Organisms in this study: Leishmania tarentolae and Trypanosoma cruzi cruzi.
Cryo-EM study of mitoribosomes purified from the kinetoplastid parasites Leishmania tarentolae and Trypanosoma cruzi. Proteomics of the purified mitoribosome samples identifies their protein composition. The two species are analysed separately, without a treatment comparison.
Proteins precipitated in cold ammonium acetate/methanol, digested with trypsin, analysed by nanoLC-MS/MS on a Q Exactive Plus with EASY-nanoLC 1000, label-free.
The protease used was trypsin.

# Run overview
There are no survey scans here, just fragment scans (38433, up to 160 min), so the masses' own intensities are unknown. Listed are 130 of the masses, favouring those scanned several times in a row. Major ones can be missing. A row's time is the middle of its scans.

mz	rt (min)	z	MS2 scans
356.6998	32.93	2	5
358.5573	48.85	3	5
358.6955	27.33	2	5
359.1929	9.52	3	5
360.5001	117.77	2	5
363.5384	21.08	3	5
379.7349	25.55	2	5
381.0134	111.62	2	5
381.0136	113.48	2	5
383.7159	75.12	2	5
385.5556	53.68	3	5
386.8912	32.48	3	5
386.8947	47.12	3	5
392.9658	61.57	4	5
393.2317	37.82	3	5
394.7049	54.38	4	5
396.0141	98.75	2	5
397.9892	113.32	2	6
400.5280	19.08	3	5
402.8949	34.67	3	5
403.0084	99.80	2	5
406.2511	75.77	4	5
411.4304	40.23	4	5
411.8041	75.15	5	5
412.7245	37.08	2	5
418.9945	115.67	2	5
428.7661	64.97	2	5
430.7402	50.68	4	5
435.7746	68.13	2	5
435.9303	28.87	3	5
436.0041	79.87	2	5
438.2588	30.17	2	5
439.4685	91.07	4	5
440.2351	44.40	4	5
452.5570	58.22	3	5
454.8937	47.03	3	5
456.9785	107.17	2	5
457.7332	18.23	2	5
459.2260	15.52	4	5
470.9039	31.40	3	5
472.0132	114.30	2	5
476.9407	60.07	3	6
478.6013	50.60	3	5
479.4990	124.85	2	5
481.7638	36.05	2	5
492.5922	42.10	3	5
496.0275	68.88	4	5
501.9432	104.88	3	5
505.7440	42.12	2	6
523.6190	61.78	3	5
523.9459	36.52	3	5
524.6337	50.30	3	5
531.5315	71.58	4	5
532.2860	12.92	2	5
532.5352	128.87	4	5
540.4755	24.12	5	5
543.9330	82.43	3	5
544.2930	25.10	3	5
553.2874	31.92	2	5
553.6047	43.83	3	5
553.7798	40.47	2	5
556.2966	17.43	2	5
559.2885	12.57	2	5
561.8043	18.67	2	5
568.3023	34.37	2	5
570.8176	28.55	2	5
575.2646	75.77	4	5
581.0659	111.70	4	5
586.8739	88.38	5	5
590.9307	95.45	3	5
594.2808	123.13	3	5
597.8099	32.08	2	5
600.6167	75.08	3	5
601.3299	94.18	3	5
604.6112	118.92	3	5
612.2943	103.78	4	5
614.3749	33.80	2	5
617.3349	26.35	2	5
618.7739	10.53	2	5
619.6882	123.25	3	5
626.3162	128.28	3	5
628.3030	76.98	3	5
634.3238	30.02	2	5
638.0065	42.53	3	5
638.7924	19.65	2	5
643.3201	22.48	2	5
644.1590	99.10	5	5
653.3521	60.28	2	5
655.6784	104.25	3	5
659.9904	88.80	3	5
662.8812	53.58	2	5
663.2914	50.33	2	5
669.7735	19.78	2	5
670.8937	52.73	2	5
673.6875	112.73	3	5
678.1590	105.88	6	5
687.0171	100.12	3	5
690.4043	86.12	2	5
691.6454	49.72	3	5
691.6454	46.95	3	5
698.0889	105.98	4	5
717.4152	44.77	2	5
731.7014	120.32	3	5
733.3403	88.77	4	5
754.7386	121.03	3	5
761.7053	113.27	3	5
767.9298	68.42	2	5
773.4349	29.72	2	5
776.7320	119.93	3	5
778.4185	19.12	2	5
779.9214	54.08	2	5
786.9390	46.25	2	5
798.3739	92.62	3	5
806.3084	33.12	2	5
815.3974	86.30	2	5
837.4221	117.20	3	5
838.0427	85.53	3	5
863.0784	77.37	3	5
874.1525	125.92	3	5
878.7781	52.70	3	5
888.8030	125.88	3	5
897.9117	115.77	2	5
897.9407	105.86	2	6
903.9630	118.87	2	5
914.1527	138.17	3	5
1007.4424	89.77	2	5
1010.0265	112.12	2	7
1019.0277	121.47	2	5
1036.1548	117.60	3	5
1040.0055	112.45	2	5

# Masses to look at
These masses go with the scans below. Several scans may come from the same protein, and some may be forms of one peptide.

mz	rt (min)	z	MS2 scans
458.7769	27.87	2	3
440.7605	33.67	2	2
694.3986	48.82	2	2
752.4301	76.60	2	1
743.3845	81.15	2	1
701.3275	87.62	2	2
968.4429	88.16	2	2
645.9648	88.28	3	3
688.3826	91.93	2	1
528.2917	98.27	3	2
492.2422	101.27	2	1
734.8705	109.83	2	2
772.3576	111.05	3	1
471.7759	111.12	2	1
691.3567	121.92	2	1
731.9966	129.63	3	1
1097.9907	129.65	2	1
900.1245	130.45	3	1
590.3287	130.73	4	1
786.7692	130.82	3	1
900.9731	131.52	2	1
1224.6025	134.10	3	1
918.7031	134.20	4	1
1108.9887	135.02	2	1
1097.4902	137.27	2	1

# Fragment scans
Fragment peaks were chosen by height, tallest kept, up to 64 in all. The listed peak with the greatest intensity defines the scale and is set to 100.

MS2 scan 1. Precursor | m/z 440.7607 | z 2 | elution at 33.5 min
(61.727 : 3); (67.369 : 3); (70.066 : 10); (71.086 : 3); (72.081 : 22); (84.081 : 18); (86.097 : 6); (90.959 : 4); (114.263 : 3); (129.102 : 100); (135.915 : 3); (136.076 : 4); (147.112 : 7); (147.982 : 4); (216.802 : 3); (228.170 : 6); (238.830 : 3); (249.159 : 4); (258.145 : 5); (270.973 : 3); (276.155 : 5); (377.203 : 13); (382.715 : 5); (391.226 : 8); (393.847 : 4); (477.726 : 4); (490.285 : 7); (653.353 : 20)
Labelled peaks: {"y1": 147.112, "y2": 276.155, "y3": 377.203, "y4": 490.285, "y5": 653.353, "b2": 228.170, "y1-H2O": 129.102, "y2-H2O": 258.145, "y6-NH3^2": 382.715, "imm. V": 72.081, "imm. K-NH3": 84.081, "imm. L/I": 86.097, "imm. Y": 136.076}
Peptide: VKYLTEK (99%)
From: Uncharacterized protein (C3747_28g48, A0A2V2X570, Trypanosoma cruzi)

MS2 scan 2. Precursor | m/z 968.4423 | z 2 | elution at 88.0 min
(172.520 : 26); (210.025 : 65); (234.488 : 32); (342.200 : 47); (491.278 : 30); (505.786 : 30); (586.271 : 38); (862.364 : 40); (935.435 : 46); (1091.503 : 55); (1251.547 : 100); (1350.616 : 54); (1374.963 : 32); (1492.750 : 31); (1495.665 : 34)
Labelled peaks: {"y4": 491.278, "y8": 935.435, "y10": 1091.503, "y11": 1251.547, "y12": 1350.616, "y15^2": 862.364, "b3": 342.200, "b5": 586.271}
Peptide: LVEEDVC(cam)GVEDAEMKGR (90%)
From: Uncharacterized protein (C3747_28g48, A0A2V2X570, Trypanosoma cruzi)

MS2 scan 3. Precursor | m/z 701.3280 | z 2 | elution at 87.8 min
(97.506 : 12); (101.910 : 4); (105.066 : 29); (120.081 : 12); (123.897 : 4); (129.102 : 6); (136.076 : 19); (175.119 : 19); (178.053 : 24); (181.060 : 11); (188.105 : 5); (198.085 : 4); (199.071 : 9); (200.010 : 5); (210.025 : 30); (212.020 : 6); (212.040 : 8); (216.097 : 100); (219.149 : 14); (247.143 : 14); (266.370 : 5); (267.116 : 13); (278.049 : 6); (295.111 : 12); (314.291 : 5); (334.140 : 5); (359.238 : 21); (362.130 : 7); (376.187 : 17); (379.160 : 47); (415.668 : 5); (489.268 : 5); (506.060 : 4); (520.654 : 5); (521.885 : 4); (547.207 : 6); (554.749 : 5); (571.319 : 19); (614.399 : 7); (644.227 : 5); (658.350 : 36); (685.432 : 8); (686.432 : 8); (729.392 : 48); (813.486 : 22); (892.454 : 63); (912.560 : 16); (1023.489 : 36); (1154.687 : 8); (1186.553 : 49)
Labelled peaks: {"y1": 175.119, "y3": 359.238, "y5": 571.319, "y6": 658.350, "y7": 729.392, "y8": 892.454, "y9": 1023.489, "y10": 1186.553, "b2": 216.097, "b3": 379.160, "b2-H2O": 198.085, "b2-NH3": 199.071, "b3-NH3": 362.130, "a2": 188.105, "internal-YM-CO": 267.116, "internal-YM": 295.111, "imm. Y": 136.076}
Peptide: SQYMYASPDLAR (99%)
From: Uncharacterized protein (C3747_28g48, A0A2V2X570, Trypanosoma cruzi)
Further peaks fit a co-eluting peptide: FVELVQATPLKR/2 at m/z 700.92, with b2 247.143, b3 376.187, b4 489.268, y5 614.399, y6 685.432, y8 912.560, y10 1154.687

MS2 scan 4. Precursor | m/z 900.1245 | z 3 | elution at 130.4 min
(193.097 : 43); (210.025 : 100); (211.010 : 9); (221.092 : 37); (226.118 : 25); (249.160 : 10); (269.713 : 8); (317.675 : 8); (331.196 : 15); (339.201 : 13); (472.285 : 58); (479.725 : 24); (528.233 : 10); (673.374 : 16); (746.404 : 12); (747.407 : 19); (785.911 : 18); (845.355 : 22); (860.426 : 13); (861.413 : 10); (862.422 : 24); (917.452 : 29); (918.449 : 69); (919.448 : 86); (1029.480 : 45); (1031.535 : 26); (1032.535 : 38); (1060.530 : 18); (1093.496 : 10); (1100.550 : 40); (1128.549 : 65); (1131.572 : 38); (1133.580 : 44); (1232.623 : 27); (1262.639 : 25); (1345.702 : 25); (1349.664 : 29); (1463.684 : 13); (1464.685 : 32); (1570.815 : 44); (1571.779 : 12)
Labelled peaks: {"y3": 331.196, "y9": 1060.530, "y10": 1131.572, "y11": 1232.623, "y12": 1345.702, "y14": 1570.815, "y14^2": 785.911, "b7": 845.355, "b8^2": 479.725, "b9": 1029.480, "b10": 1128.549, "y23-H2O^2": 1262.639, "a10": 1100.550, "internal-PQL": 339.201}
Peptide: RVEEGC(cam)NLAVPQLTAEEVQLMSPK (90%)
From: Uncharacterized protein (C3747_28g48, A0A2V2X570, Trypanosoma cruzi)

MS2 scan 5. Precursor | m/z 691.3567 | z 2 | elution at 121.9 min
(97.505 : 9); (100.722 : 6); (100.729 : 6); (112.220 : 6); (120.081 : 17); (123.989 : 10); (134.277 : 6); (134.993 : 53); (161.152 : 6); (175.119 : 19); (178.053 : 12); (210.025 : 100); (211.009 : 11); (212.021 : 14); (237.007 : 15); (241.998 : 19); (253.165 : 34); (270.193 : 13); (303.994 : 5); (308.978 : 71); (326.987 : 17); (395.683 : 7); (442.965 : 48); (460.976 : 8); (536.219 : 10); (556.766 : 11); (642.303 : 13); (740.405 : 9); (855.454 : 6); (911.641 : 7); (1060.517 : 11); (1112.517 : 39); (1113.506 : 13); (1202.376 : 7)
Labelled peaks: {"y1": 175.119, "y6": 740.405, "y9": 1112.517, "y9^2": 556.766, "b2": 270.193, "b5": 642.303, "b9": 1060.517, "b2-NH3": 253.165, "imm. F": 120.081}
Peptide: LRPC(cam)DVTAFFR (90%)
From: Uncharacterized protein (C3747_28g48, A0A2V2X570, Trypanosoma cruzi)

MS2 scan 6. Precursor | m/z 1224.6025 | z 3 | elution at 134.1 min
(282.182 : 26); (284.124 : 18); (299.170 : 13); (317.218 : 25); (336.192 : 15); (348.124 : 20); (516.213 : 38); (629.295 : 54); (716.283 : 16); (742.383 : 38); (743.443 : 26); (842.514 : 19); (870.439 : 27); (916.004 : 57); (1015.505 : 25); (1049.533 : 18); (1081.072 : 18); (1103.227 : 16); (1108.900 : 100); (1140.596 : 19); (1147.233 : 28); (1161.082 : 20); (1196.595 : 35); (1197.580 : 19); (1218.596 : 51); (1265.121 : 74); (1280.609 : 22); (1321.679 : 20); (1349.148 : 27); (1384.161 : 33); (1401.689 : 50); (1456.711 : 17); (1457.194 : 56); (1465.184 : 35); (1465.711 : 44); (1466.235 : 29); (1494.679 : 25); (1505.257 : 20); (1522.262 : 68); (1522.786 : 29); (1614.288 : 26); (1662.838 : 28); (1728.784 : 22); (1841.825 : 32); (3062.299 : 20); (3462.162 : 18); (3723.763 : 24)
Labelled peaks: {"y3": 317.218, "y7": 743.443, "y8": 842.514, "y16^2": 916.004, "y19^2": 1081.072, "y20^2": 1161.082, "y21^2": 1196.595, "y22^2": 1265.121, "y23^2": 1321.679, "y24^2": 1401.689, "y25^2": 1465.711, "y26^2": 1522.262, "y29^2": 1662.838, "y29^3": 1108.900, "b3": 348.124, "b5": 516.213, "b6": 629.295, "b7": 742.383, "b8": 870.439, "b11": 1280.609, "b16": 1841.825, "b25^2": 1465.184, "b28^2": 1614.288, "y25-H2O^2": 1456.711, "y25-NH3^2": 1457.194, "b13-NH3": 1494.679, "precursor-H2O^3": 1218.596, "internal-PAL": 282.182, "internal-DPA": 284.124, "internal-GQL": 299.170}
Peptide: MTDPALLQC(cam)LHAC(cam)NTDIGERLQYEVGQLQVAK (90%)
From: Uncharacterized protein (C3747_28g48, A0A2V2X570, Trypanosoma cruzi)

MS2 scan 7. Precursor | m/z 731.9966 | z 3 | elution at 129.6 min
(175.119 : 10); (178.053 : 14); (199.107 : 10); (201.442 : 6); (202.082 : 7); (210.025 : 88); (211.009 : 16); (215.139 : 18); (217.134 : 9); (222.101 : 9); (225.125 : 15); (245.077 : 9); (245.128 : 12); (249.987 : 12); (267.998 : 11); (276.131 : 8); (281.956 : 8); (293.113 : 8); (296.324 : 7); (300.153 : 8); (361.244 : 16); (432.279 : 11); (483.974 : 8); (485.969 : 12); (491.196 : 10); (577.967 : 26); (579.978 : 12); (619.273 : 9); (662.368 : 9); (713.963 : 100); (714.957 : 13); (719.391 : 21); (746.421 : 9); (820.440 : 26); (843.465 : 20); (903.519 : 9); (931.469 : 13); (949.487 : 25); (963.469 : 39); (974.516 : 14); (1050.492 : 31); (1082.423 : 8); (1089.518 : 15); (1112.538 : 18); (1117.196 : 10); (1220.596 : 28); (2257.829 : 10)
Labelled peaks: {"y3": 361.244, "y4": 432.279, "y6": 662.368, "y7": 719.391, "y8": 820.440, "y9": 949.487, "y10": 1112.538, "b2": 276.131, "b5": 619.273, "b9": 1082.423, "y9-H2O": 931.469}
Peptide: QFVDEMSNMYETGTEATLK (99%)
From: Uncharacterized protein (C3747_28g48, A0A2V2X570, Trypanosoma cruzi)

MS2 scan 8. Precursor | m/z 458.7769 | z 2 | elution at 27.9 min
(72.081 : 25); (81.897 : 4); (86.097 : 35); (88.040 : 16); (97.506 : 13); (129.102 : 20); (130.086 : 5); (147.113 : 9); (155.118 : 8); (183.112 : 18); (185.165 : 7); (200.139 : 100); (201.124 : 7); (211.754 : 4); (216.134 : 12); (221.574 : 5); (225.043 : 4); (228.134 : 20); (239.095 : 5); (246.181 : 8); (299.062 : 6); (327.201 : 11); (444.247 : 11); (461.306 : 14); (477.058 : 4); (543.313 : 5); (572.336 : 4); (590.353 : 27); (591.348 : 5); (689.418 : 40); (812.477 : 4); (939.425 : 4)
Labelled peaks: {"y1": 147.113, "y2": 246.181, "y4": 461.306, "y5": 590.353, "y6": 689.418, "b2": 228.134, "b3": 327.201, "y1-H2O": 129.102, "y1-NH3": 130.086, "y5-H2O": 572.336, "a2": 200.139, "internal-SK": 216.134, "internal-VESK": 444.247, "imm. V": 72.081, "imm. L/I": 86.097}
Peptide: NLVESKVK (99%)
From: Uncharacterized protein (C3747_28g48, A0A2V2X570, Trypanosoma cruzi)

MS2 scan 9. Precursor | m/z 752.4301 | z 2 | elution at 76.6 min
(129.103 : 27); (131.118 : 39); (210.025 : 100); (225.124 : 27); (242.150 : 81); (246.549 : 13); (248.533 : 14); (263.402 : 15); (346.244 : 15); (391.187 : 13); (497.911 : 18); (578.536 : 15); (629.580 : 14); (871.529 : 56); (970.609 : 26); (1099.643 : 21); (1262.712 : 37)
Labelled peaks: {"y3": 346.244, "y8": 871.529, "y9": 970.609, "y10": 1099.643, "y11": 1262.712, "b2": 242.150, "y1-H2O": 129.103, "b2-NH3": 225.124}
Peptide: LQYEVGQLQVAKK (90%)
From: Uncharacterized protein (C3747_28g48, A0A2V2X570, Trypanosoma cruzi)

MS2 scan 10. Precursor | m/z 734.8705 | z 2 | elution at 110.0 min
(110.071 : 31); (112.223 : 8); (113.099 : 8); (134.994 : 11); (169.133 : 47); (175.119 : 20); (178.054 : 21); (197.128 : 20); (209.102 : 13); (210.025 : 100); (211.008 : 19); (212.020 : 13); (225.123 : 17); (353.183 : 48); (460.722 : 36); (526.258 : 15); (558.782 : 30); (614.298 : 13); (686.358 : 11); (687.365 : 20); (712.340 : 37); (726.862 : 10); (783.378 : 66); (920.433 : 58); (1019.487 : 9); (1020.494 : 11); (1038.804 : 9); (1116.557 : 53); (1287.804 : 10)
Labelled peaks: {"y1": 175.119, "y4": 526.258, "y5": 712.340, "y6": 783.378, "y7": 920.433, "y7^2": 460.722, "y9": 1116.557, "y9^2": 558.782, "b2": 225.123, "b3": 353.183, "b6": 686.358, "y10-NH3^2": 614.298, "a2": 197.128, "internal-HA": 209.102, "imm. H": 110.071}
Peptide: (pyro)-QLQPVHAWYSTR (99%)
From: Uncharacterized protein (C3747_28g48, A0A2V2X570, Trypanosoma cruzi)

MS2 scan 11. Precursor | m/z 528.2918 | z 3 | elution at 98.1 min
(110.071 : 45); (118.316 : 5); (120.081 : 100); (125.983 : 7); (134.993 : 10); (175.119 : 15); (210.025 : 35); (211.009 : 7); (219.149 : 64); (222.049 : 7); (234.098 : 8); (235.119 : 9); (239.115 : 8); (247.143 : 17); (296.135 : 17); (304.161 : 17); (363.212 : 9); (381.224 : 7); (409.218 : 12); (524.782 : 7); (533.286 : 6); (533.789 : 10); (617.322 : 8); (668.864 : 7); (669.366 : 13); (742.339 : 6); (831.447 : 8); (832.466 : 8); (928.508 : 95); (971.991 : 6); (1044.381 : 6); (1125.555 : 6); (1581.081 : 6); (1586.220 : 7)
Labelled peaks: {"y1": 175.119, "y2": 304.161, "y5": 617.322, "y7": 831.447, "y8": 928.508, "y9^2": 533.286, "y12^2": 668.864, "b2": 247.143, "a2": 219.149, "internal-HP": 235.119, "internal-TH": 239.115, "internal-GTH": 296.135, "internal-LGTH": 409.218, "imm. H": 110.071, "imm. F": 120.081}
Peptide: VFLGTHPTLALEER (99%)
From: Uncharacterized protein (C3747_28g48, A0A2V2X570, Trypanosoma cruzi)

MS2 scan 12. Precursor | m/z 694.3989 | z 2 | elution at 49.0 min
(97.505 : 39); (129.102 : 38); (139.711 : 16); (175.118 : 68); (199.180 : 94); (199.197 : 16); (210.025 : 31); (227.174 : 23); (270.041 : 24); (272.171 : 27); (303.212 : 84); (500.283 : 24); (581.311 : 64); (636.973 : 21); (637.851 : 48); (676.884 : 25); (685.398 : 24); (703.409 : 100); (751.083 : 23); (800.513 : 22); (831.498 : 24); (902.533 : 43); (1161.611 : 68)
Labelled peaks: {"y1": 175.118, "y2": 303.212, "y6": 703.409, "y7": 831.498, "y8": 902.533, "y11": 1161.611, "y11^2": 581.311, "y12^2": 637.851, "b2": 227.174, "y9-H2O^2": 500.283, "a2": 199.180, "precursor-H2O^2": 685.398}
Peptide: LLGSDAKGTLEKR (99%)
From: Uncharacterized protein (C3747_28g48, A0A2V2X570, Trypanosoma cruzi)

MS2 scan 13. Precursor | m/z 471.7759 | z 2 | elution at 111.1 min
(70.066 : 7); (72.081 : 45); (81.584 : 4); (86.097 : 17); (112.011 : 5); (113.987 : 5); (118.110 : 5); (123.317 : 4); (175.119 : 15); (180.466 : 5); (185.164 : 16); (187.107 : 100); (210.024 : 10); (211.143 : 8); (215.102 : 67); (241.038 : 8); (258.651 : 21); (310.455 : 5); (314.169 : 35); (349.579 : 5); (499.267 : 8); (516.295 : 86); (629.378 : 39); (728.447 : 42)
Labelled peaks: {"y1": 175.119, "y4": 516.295, "y4^2": 258.651, "y5": 629.378, "y6": 728.447, "b2": 215.102, "b3": 314.169, "y4-NH3": 499.267, "a2": 187.107, "internal-IP": 211.143, "imm. P": 70.066, "imm. V": 72.081, "imm. L/I": 86.097}
Peptide: DVVIPLMR (98%)
From: Uncharacterized protein (C3747_28g48, A0A2V2X570, Trypanosoma cruzi)

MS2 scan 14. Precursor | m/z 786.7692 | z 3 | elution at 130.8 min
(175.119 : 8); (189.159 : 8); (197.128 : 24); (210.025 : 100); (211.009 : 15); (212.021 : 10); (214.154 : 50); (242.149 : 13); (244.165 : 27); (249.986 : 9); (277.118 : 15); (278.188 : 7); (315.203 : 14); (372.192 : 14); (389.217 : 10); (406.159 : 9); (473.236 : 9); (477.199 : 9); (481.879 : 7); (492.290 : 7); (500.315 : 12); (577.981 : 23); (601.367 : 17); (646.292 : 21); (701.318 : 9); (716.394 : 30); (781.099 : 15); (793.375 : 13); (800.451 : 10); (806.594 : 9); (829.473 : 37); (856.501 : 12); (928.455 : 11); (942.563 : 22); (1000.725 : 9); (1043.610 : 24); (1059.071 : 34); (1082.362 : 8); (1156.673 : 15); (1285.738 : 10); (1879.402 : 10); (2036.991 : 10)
Labelled peaks: {"y2": 244.165, "y3": 315.203, "y5": 500.315, "y6": 601.367, "y7": 716.394, "y8": 829.473, "y9": 942.563, "y10": 1043.610, "y16^2": 856.501, "y19^2": 1059.071, "b2": 242.149, "b3": 389.217, "b3-NH3": 372.192, "b6-NH3": 701.318, "a2": 214.154, "precursor-NH3^3": 781.099, "internal-FE": 277.118, "internal-FEE": 406.159, "internal-FEEA": 477.199}
Peptide: QLFEEAIDKQLTLLDTGKAPK (99%)
From: Uncharacterized protein (C3747_28g48, A0A2V2X570, Trypanosoma cruzi)

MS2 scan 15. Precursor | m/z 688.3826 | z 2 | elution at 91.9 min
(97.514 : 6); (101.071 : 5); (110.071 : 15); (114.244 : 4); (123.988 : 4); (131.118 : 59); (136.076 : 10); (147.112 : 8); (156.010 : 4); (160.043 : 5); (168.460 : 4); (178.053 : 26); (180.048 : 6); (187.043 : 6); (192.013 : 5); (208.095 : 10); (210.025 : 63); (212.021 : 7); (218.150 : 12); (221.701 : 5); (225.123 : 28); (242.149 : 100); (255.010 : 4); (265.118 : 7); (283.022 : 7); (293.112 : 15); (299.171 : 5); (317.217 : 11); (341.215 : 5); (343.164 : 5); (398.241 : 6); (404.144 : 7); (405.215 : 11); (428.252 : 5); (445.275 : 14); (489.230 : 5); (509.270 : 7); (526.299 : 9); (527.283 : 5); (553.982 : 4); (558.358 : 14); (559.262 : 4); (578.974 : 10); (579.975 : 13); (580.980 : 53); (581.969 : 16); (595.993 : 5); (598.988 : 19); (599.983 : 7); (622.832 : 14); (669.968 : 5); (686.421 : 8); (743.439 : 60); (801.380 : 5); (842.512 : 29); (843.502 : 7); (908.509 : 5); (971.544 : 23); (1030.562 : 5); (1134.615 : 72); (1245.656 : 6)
Relative to scan 9, this peptide measures about 128.10 Da lighter. The peaks in common include that scan's b2. Shifted by that mass: that scan's y3 to 218.150 (y2 here), y8 to 743.439 (y7 here), y9 to 842.512 (y8 here), y10 to 971.544 (y9 here), y11 to 1134.615 (y10 here).
Labelled peaks: {"y1": 147.112, "y2": 218.150, "y3": 317.217, "y4": 445.275, "y5": 558.358, "y6": 686.421, "y7": 743.439, "y8": 842.512, "y9": 971.544, "y10": 1134.615, "b2": 242.149, "b3": 405.215, "y4-NH3": 428.252, "y11-NH3": 1245.656, "y11-H2O^2": 622.832, "b2-NH3": 225.123, "b7-NH3": 801.380, "internal-YE-CO": 265.118, "internal-YE": 293.112, "internal-GQL": 299.171, "internal-LQV": 341.215, "internal-VGQL": 398.241, "imm. Q": 101.071, "imm. Y": 136.076}
Peptide: LQYEVGQLQVAK (99%)
From: Uncharacterized protein (C3747_28g48, A0A2V2X570, Trypanosoma cruzi)

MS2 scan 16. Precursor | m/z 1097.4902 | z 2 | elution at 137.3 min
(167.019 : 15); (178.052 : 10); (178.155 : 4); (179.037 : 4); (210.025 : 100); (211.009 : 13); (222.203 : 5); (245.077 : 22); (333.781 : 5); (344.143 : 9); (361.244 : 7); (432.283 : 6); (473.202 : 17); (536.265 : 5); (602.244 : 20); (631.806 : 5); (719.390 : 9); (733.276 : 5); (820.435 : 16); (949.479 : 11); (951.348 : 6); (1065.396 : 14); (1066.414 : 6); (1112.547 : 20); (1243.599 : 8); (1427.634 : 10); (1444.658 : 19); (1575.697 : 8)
Same neutral mass as scan 7, in a different charge state, but 8 min later. Recurring here: that scan's y3, y4, y7, y8, y9 and y10.
Labelled peaks: {"y3": 361.244, "y4": 432.283, "y7": 719.390, "y8": 820.435, "y9": 949.479, "y10": 1112.547, "y11": 1243.599, "y13": 1444.658, "y14": 1575.697, "y13-NH3": 1427.634, "b4-NH3": 473.202, "b5-NH3": 602.244, "b6-NH3": 733.276, "b9-NH3": 1065.396, "internal-DE": 245.077, "internal-VDE": 344.143}
Peptide: QFVDEMSNMYETGTEATLK (99%)
From: Uncharacterized protein (C3747_28g48, A0A2V2X570, Trypanosoma cruzi)

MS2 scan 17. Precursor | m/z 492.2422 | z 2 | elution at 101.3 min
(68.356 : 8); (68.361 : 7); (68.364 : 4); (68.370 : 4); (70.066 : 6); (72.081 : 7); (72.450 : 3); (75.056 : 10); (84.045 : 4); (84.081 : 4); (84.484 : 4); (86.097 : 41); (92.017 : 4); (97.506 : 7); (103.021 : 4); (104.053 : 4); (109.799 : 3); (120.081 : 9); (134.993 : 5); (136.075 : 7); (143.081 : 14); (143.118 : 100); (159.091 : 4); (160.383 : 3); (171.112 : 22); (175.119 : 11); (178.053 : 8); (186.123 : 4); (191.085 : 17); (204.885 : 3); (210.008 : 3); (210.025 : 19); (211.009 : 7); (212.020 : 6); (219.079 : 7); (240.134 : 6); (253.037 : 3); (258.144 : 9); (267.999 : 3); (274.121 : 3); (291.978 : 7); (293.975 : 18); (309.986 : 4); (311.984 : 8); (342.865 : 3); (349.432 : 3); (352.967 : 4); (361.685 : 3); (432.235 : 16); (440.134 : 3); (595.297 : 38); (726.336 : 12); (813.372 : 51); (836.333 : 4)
Labelled peaks: {"y1": 175.119, "y3": 432.235, "y4": 595.297, "y5": 726.336, "y6": 813.372, "b2": 171.112, "b3": 258.144, "b3-H2O": 240.134, "a2": 143.118, "internal-SM-CO": 191.085, "internal-SM": 219.079, "imm. L/I": 86.097, "imm. M": 104.053, "imm. Y": 136.075, "imm. W": 159.091}
Peptide: GISMYWAR (99%)
From: Uncharacterized protein (C3747_28g48, A0A2V2X570, Trypanosoma cruzi)

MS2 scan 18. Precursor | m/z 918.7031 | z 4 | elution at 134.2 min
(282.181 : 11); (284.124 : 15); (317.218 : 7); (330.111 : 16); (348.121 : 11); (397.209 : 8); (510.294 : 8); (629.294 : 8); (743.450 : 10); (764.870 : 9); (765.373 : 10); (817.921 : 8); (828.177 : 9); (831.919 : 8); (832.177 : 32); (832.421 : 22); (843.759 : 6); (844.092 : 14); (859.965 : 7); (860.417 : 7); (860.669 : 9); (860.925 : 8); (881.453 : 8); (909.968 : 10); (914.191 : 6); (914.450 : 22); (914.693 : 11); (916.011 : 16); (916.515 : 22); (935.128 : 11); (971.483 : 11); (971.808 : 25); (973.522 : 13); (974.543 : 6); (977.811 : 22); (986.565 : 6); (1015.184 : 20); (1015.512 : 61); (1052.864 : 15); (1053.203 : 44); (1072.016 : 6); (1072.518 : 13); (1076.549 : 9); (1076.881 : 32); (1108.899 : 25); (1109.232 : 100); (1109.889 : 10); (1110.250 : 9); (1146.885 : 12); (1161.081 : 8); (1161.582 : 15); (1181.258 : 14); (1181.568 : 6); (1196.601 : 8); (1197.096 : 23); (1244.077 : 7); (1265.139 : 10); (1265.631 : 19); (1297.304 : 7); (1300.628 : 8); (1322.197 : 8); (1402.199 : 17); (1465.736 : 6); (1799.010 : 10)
Same neutral mass as scan 6, in a different charge state and at about the same time. Shared peaks include scan 6's y3, y7, y16^2, y20^2, y21^2, y22^2, y25^2 and y29^3.
Labelled peaks: {"y3": 317.218, "y7": 743.450, "y16^2": 916.011, "y17^2": 973.522, "y20^2": 1161.081, "y21^2": 1196.601, "y22^2": 1265.139, "y22^3": 843.759, "y23^3": 881.453, "y25^2": 1465.736, "y26^3": 1015.184, "y27^3": 1052.864, "y28^3": 1076.549, "y29^3": 1108.899, "b3": 348.121, "b6": 629.294, "b3-H2O": 330.111, "precursor-H2O^4": 914.191, "precursor-NH3^4": 914.450, "internal-PAL": 282.181, "internal-DPA": 284.124, "internal-DPAL": 397.209, "y22^3 M+1": 844.092, "precursor-NH3^4 M+1": 914.693, "y16^2 M+1": 916.515, "y26^3 M+1": 1015.512, "y27^3 M+1": 1053.203, "y28^3 M+1": 1076.881, "y20^2 M+1": 1161.582, "y22^2 M+1": 1265.631}
Peptide: MTDPALLQC(cam)LHAC(cam)NTDIGERLQYEVGQLQVAK (90%)
From: Uncharacterized protein (C3747_28g48, A0A2V2X570, Trypanosoma cruzi)

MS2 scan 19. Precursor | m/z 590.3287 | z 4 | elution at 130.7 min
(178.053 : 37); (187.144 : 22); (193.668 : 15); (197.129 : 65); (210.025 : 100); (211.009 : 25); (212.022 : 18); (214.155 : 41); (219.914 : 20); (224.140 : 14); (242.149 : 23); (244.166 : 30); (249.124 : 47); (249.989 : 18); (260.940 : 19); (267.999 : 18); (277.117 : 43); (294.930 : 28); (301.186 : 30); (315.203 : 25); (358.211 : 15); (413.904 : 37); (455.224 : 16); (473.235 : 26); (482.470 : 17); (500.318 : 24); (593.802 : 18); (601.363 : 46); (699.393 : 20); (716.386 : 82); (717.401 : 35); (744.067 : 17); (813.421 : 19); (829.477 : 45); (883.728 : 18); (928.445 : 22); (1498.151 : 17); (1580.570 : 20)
The same neutral mass as scan 14, in a different charge state and at about the same time. Shared peaks include that scan's b2, y2, y3, y5, y6, y7 and y8.
Labelled peaks: {"y2": 244.166, "y3": 315.203, "y5": 500.318, "y6": 601.363, "y6^2": 301.186, "y7": 716.386, "y8": 829.477, "b2": 242.149, "b2-H2O": 224.140, "b7-H2O": 813.421, "b8-H2O": 928.445, "a2": 214.155}
Peptide: QLFEEAIDKQLTLLDTGKAPK (90%)
From: Uncharacterized protein (C3747_28g48, A0A2V2X570, Trypanosoma cruzi)

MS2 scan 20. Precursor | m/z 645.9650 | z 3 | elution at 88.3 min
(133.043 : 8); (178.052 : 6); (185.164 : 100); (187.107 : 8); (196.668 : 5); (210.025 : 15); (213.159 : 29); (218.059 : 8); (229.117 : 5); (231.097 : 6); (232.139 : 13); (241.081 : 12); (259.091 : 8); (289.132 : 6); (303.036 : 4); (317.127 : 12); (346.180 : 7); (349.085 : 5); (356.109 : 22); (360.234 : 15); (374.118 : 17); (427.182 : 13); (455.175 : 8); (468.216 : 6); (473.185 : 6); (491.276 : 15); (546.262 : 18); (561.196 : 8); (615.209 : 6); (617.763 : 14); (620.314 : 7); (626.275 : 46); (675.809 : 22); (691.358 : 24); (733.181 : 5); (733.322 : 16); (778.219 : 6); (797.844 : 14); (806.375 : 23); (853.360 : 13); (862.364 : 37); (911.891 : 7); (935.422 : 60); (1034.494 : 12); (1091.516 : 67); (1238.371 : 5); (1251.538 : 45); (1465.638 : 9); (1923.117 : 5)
Same neutral mass as scan 2, in a different charge state and at about the same time. Recurring here: scan 2's y4, y8, y10, y11 and y15^2.
Labelled peaks: {"y2": 232.139, "y3": 360.234, "y4": 491.276, "y5": 620.314, "y6": 691.358, "y6^2": 346.180, "y7": 806.375, "y8": 935.422, "y8^2": 468.216, "y9": 1034.494, "y10": 1091.516, "y10^2": 546.262, "y11": 1251.538, "y11^2": 626.275, "y12^2": 675.809, "y13": 1465.638, "y13^2": 733.322, "y14^2": 797.844, "y15^2": 862.364, "y16^2": 911.891, "b2": 213.159, "y11-NH3^2": 617.763, "y15-H2O^2": 853.360, "a2": 185.164, "internal-C(cam)G": 218.059, "internal-VE": 229.117, "internal-EE-CO": 231.097, "internal-EE-H2O": 241.081, "internal-EE": 259.091, "internal-VC(cam)G": 317.127, "internal-EED-H2O": 356.109, "internal-EED": 374.118, "internal-VEED": 473.185, "imm. C(cam)": 133.043}
Peptide: LVEEDVC(cam)GVEDAEMKGR (99%)
From: Uncharacterized protein (C3747_28g48, A0A2V2X570, Trypanosoma cruzi)

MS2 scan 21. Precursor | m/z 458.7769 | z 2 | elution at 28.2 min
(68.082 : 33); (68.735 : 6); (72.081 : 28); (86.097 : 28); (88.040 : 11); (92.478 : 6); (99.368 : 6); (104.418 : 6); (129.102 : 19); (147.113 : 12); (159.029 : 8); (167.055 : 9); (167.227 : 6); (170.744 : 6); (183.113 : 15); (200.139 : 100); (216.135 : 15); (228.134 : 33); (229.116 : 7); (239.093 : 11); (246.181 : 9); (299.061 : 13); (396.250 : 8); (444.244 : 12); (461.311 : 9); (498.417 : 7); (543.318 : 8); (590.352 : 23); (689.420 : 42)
The same precursor as scan 8 and at about the same time. The peaks in common include that scan's b2, y1, y2, y4, y5 and y6.
Labelled peaks: {"y1": 147.113, "y2": 246.181, "y4": 461.311, "y5": 590.352, "y6": 689.420, "b2": 228.134, "y1-H2O": 129.102, "a2": 200.139, "internal-SK": 216.135, "internal-VE": 229.116, "internal-VESK": 444.244, "imm. V": 72.081, "imm. L/I": 86.097}
Peptide: NLVESKVK (99%)
From: Uncharacterized protein (C3747_28g48, A0A2V2X570, Trypanosoma cruzi)

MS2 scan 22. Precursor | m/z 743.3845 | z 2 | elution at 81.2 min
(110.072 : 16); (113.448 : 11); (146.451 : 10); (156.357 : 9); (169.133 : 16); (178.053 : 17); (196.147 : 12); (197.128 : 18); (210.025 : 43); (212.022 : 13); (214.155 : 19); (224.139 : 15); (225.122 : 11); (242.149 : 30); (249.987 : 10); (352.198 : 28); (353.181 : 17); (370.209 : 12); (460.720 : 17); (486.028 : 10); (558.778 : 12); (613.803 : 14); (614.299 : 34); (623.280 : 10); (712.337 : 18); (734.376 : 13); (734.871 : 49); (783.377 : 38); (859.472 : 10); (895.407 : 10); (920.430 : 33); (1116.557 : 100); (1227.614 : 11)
Against scan 10, the neutral mass is about 17.03 Da heavier. Shared peaks include scan 10's y5, y6, y7, y7^2, y9 and y9^2. Shifted by that mass: scan 10's b2 to 242.149, b3 to 370.209.
Labelled peaks: {"y5": 712.337, "y6": 783.377, "y7": 920.430, "y7^2": 460.720, "y9": 1116.557, "y9^2": 558.778, "b2": 242.149, "b3": 370.209, "b6^2": 352.198, "y10-H2O^2": 613.803, "y10-NH3^2": 614.299, "b2-H2O": 224.139, "b2-NH3": 225.122, "b3-NH3": 353.181, "a2": 214.155, "precursor-H2O^2": 734.376, "precursor-NH3^2": 734.871, "internal-PV-CO": 169.133, "internal-PV": 197.128, "imm. H": 110.072}
Peptide: QLQPVHAWYSTR (90%)
From: Uncharacterized protein (C3747_28g48, A0A2V2X570, Trypanosoma cruzi)

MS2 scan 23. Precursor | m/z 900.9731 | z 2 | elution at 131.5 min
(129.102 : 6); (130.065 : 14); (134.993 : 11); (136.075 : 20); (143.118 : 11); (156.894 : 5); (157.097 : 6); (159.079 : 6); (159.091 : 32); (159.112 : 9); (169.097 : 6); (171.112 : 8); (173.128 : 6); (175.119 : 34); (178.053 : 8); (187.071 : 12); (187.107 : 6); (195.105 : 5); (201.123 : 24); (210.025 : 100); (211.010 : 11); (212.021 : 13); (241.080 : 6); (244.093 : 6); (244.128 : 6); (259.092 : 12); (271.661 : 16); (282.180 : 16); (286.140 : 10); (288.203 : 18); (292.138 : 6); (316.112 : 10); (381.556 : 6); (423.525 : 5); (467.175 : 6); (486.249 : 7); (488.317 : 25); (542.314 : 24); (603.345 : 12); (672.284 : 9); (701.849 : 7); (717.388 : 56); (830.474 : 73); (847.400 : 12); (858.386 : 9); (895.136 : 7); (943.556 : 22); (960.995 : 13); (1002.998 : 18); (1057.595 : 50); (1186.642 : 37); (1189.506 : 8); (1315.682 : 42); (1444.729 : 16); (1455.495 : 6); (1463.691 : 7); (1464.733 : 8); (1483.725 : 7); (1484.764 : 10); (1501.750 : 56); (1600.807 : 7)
Labelled peaks: {"y1": 175.119, "y2": 288.203, "y4": 488.317, "y5": 603.345, "y6": 717.388, "y7": 830.474, "y8": 943.556, "y9": 1057.595, "y10": 1186.642, "y11": 1315.682, "y12": 1444.729, "y13": 1501.750, "y14": 1600.807, "b2": 201.123, "b5": 486.249, "b8": 858.386, "y13-H2O": 1483.725, "b3-H2O": 282.180, "a2": 173.128, "internal-VG-CO": 129.102, "internal-VG": 157.097, "internal-SV-CO": 159.112, "internal-SV-H2O": 169.097, "internal-GE": 187.071, "internal-SV": 187.107, "internal-EE-H2O": 241.080, "internal-EN": 244.093, "internal-SVG": 244.128, "internal-EE": 259.092, "internal-VGE": 286.140, "internal-GEE": 316.112}
Peptide: LSVGEEENLLNDSIIR (99%)
From: Uncharacterized protein (C3747_28g48, A0A2V2X570, Trypanosoma cruzi)

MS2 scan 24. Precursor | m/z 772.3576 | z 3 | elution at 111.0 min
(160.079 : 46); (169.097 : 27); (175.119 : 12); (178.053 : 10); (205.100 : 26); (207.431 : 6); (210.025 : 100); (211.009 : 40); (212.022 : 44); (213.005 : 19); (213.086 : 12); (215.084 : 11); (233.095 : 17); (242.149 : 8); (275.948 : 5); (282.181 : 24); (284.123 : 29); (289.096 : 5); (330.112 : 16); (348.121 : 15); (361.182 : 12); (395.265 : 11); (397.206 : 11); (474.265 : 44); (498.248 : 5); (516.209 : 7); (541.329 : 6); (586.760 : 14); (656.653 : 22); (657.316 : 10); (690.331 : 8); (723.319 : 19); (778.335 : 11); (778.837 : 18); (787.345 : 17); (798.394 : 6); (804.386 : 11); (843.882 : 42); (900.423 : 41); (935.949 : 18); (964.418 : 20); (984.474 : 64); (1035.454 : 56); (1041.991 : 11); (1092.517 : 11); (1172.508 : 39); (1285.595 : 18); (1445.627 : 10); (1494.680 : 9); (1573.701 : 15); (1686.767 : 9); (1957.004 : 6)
Relative to scan 18, the neutral mass is about 1356.73 Da lighter. Shared peaks include that scan's b3. Moved by the same mass, divided by the ion's charge: scan 18's y22^2 to 586.760 (y10^2 here), y29^3 to 656.653 (y17^3 here).
Labelled peaks: {"y1": 175.119, "y3": 361.182, "y4": 474.265, "y6": 690.331, "y7": 804.386, "y8": 964.418, "y9": 1035.454, "y10": 1172.508, "y10^2": 586.760, "y11": 1285.595, "y12": 1445.627, "y12^2": 723.319, "y13": 1573.701, "y13^2": 787.345, "y14": 1686.767, "y14^2": 843.882, "y15^2": 900.423, "y16^2": 935.949, "y17^2": 984.474, "y17^3": 656.653, "y18^2": 1041.991, "y19^2": 1092.517, "b2": 233.095, "b3": 348.121, "b5": 516.209, "y13-H2O^2": 778.335, "y13-NH3^2": 778.837, "b2-H2O": 215.084, "b3-H2O": 330.112, "a2": 205.100, "internal-PA": 169.097, "internal-DP": 213.086, "internal-LQ": 242.149, "internal-PAL": 282.181, "internal-DPA": 284.123, "internal-QC(cam)": 289.096, "internal-PALL": 395.265, "internal-DPAL": 397.206}
Peptide: MTDPALLQC(cam)LHAC(cam)NTDIGER (99%)
From: Uncharacterized protein (C3747_28g48, A0A2V2X570, Trypanosoma cruzi)

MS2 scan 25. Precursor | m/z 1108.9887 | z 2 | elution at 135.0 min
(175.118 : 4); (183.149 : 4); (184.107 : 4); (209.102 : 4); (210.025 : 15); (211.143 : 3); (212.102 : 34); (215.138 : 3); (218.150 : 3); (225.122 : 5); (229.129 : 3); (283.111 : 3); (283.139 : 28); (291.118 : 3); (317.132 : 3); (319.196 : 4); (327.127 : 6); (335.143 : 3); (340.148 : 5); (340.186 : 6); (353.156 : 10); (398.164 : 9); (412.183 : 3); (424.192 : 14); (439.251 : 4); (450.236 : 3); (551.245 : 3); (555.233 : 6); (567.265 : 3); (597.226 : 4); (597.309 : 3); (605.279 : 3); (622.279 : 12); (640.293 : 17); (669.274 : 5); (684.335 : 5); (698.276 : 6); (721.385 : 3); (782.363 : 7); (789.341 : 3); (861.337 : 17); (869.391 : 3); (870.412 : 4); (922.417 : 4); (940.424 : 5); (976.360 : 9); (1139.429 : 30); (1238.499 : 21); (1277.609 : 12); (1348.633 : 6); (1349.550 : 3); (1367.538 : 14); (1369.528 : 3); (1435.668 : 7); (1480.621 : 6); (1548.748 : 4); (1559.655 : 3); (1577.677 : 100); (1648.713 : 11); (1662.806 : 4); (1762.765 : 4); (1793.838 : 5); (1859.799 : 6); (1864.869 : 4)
Labelled peaks: {"y1": 175.118, "y4": 597.226, "y5": 698.276, "y6": 861.337, "y7": 976.360, "y8": 1139.429, "y9": 1238.499, "y10": 1367.538, "y11": 1480.621, "y12": 1577.677, "y12^2": 789.341, "y13": 1648.713, "y14": 1762.765, "y15": 1859.799, "b6": 640.293, "y12-H2O": 1559.655, "b2-H2O": 225.122, "b3-H2O": 340.148, "b5-H2O": 551.245, "b6-H2O": 622.279, "a2": 215.138, "internal-PL-CO": 183.149, "internal-PN-CO": 184.107, "internal-PL": 211.143, "internal-PN": 212.102, "internal-PNA": 283.139, "internal-DPN": 327.127, "internal-PLE": 340.186, "internal-DPNA": 398.164, "internal-PLEV": 439.251}
Peptide: ELDPNAPLEVYDYTC(cam)MMR (99%)
From: Uncharacterized protein (C3747_28g48, A0A2V2X570, Trypanosoma cruzi)
Further peaks fit a co-eluting peptide: NTHAMNLSAPYFWSFMTAK/2 at m/z 1109.02, with y2 218.150, y3 319.196, b3 353.156, b4 424.192, y4 450.236, b5 555.233, y5 597.309, b6 669.274, y6 684.335, b7 782.363, b8 869.391, y7 870.412, b9 940.424, y11 1348.633, y12 1435.668, y13 1548.748, y15 1793.838, y16 1864.869

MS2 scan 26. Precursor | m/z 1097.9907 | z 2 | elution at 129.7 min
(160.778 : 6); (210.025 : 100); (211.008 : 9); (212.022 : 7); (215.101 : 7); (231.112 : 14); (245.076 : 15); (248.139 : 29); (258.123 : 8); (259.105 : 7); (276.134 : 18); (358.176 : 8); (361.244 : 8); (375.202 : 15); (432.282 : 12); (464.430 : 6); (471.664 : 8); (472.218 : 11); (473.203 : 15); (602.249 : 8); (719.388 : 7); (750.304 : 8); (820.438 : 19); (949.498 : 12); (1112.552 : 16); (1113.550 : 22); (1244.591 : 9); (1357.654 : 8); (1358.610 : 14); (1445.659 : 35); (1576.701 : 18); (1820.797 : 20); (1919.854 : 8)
Compared with scan 7, the neutral mass is about 1.00 Da heavier. Recurring here: that scan's b2, y3, y4, y7, y8, y9 and y10.
Labelled peaks: {"y3": 361.244, "y4": 432.282, "y7": 719.388, "y8": 820.438, "y9": 949.498, "y10": 1112.552, "y12": 1358.610, "y13": 1445.659, "y14": 1576.701, "y17": 1919.854, "b2": 276.134, "b3": 375.202, "b6": 750.304, "b2-H2O": 258.123, "b2-NH3": 259.105, "b3-NH3": 358.176, "b4-H2O": 472.218, "b4-NH3": 473.203, "b5-NH3": 602.249, "a2": 248.139, "internal-VD": 215.101, "internal-DE": 245.076, "y10 M+1": 1113.550}
Peptide: QFVDEMSN(deam)MYETGTEATLK (55%) / QFVDEMSNMYETGTEATLK with an M+1 precursor (30%)
Either deamidation, or the instrument picked a heavier isotope.
From: Uncharacterized protein (C3747_28g48, A0A2V2X570, Trypanosoma cruzi)

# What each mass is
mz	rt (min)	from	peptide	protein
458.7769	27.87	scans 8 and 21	NLVESKVK	Uncharacterized protein (A0A2V2X570)
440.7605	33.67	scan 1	VKYLTEK	Uncharacterized protein (A0A2V2X570)
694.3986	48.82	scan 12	LLGSDAKGTLEKR	Uncharacterized protein (A0A2V2X570)
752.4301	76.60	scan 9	LQYEVGQLQVAKK	Uncharacterized protein (A0A2V2X570)
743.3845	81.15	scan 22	QLQPVHAWYSTR	Uncharacterized protein (A0A2V2X570)
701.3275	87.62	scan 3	SQYMYASPDLAR	Uncharacterized protein (A0A2V2X570)
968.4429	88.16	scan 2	LVEEDVC(cam)GVEDAEMKGR	Uncharacterized protein (A0A2V2X570)
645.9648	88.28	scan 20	LVEEDVC(cam)GVEDAEMKGR	Uncharacterized protein (A0A2V2X570)
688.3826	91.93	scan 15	LQYEVGQLQVAK	Uncharacterized protein (A0A2V2X570)
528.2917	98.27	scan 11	VFLGTHPTLALEER	Uncharacterized protein (A0A2V2X570)
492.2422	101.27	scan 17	GISMYWAR	Uncharacterized protein (A0A2V2X570)
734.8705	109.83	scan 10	(pyro)-QLQPVHAWYSTR	Uncharacterized protein (A0A2V2X570)
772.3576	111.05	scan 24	MTDPALLQC(cam)LHAC(cam)NTDIGER	Uncharacterized protein (A0A2V2X570)
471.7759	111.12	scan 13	DVVIPLMR	Uncharacterized protein (A0A2V2X570)
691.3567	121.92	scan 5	LRPC(cam)DVTAFFR	Uncharacterized protein (A0A2V2X570)
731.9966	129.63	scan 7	QFVDEMSNMYETGTEATLK	Uncharacterized protein (A0A2V2X570)
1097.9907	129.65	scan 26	QFVDEMSN(deam)MYETGTEATLK (uncertain)	Uncharacterized protein (A0A2V2X570)
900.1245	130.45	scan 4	RVEEGC(cam)NLAVPQLTAEEVQLMSPK	Uncharacterized protein (A0A2V2X570)
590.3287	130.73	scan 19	QLFEEAIDKQLTLLDTGKAPK	Uncharacterized protein (A0A2V2X570)
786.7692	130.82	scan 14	QLFEEAIDKQLTLLDTGKAPK	Uncharacterized protein (A0A2V2X570)
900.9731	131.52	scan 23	LSVGEEENLLNDSIIR	Uncharacterized protein (A0A2V2X570)
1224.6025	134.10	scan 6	MTDPALLQC(cam)LHAC(cam)NTDIGERLQYEVGQLQVAK	Uncharacterized protein (A0A2V2X570)
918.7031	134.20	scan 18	MTDPALLQC(cam)LHAC(cam)NTDIGERLQYEVGQLQVAK	Uncharacterized protein (A0A2V2X570)
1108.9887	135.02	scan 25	ELDPNAPLEVYDYTC(cam)MMR	Uncharacterized protein (A0A2V2X570)
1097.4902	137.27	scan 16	QFVDEMSNMYETGTEATLK	Uncharacterized protein (A0A2V2X570)

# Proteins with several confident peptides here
- Scans 1, 2, 3, 4, 5, 6, 7, 8, 9, 10, 11, 12, 13, 14, 15, 16, 17, 18, 19, 20, 21, 22, 23, 24, 25 and 26: 19 peptides of Uncharacterized protein (C3747_28g48, A0A2V2X570, Trypanosoma cruzi). These scans cover residues 18-31, 35-46, 81-134, 143-177, 183-208, 230-240, 276-283, 318-329, 335-342, 368-383 and 387-429 of its 440 residues.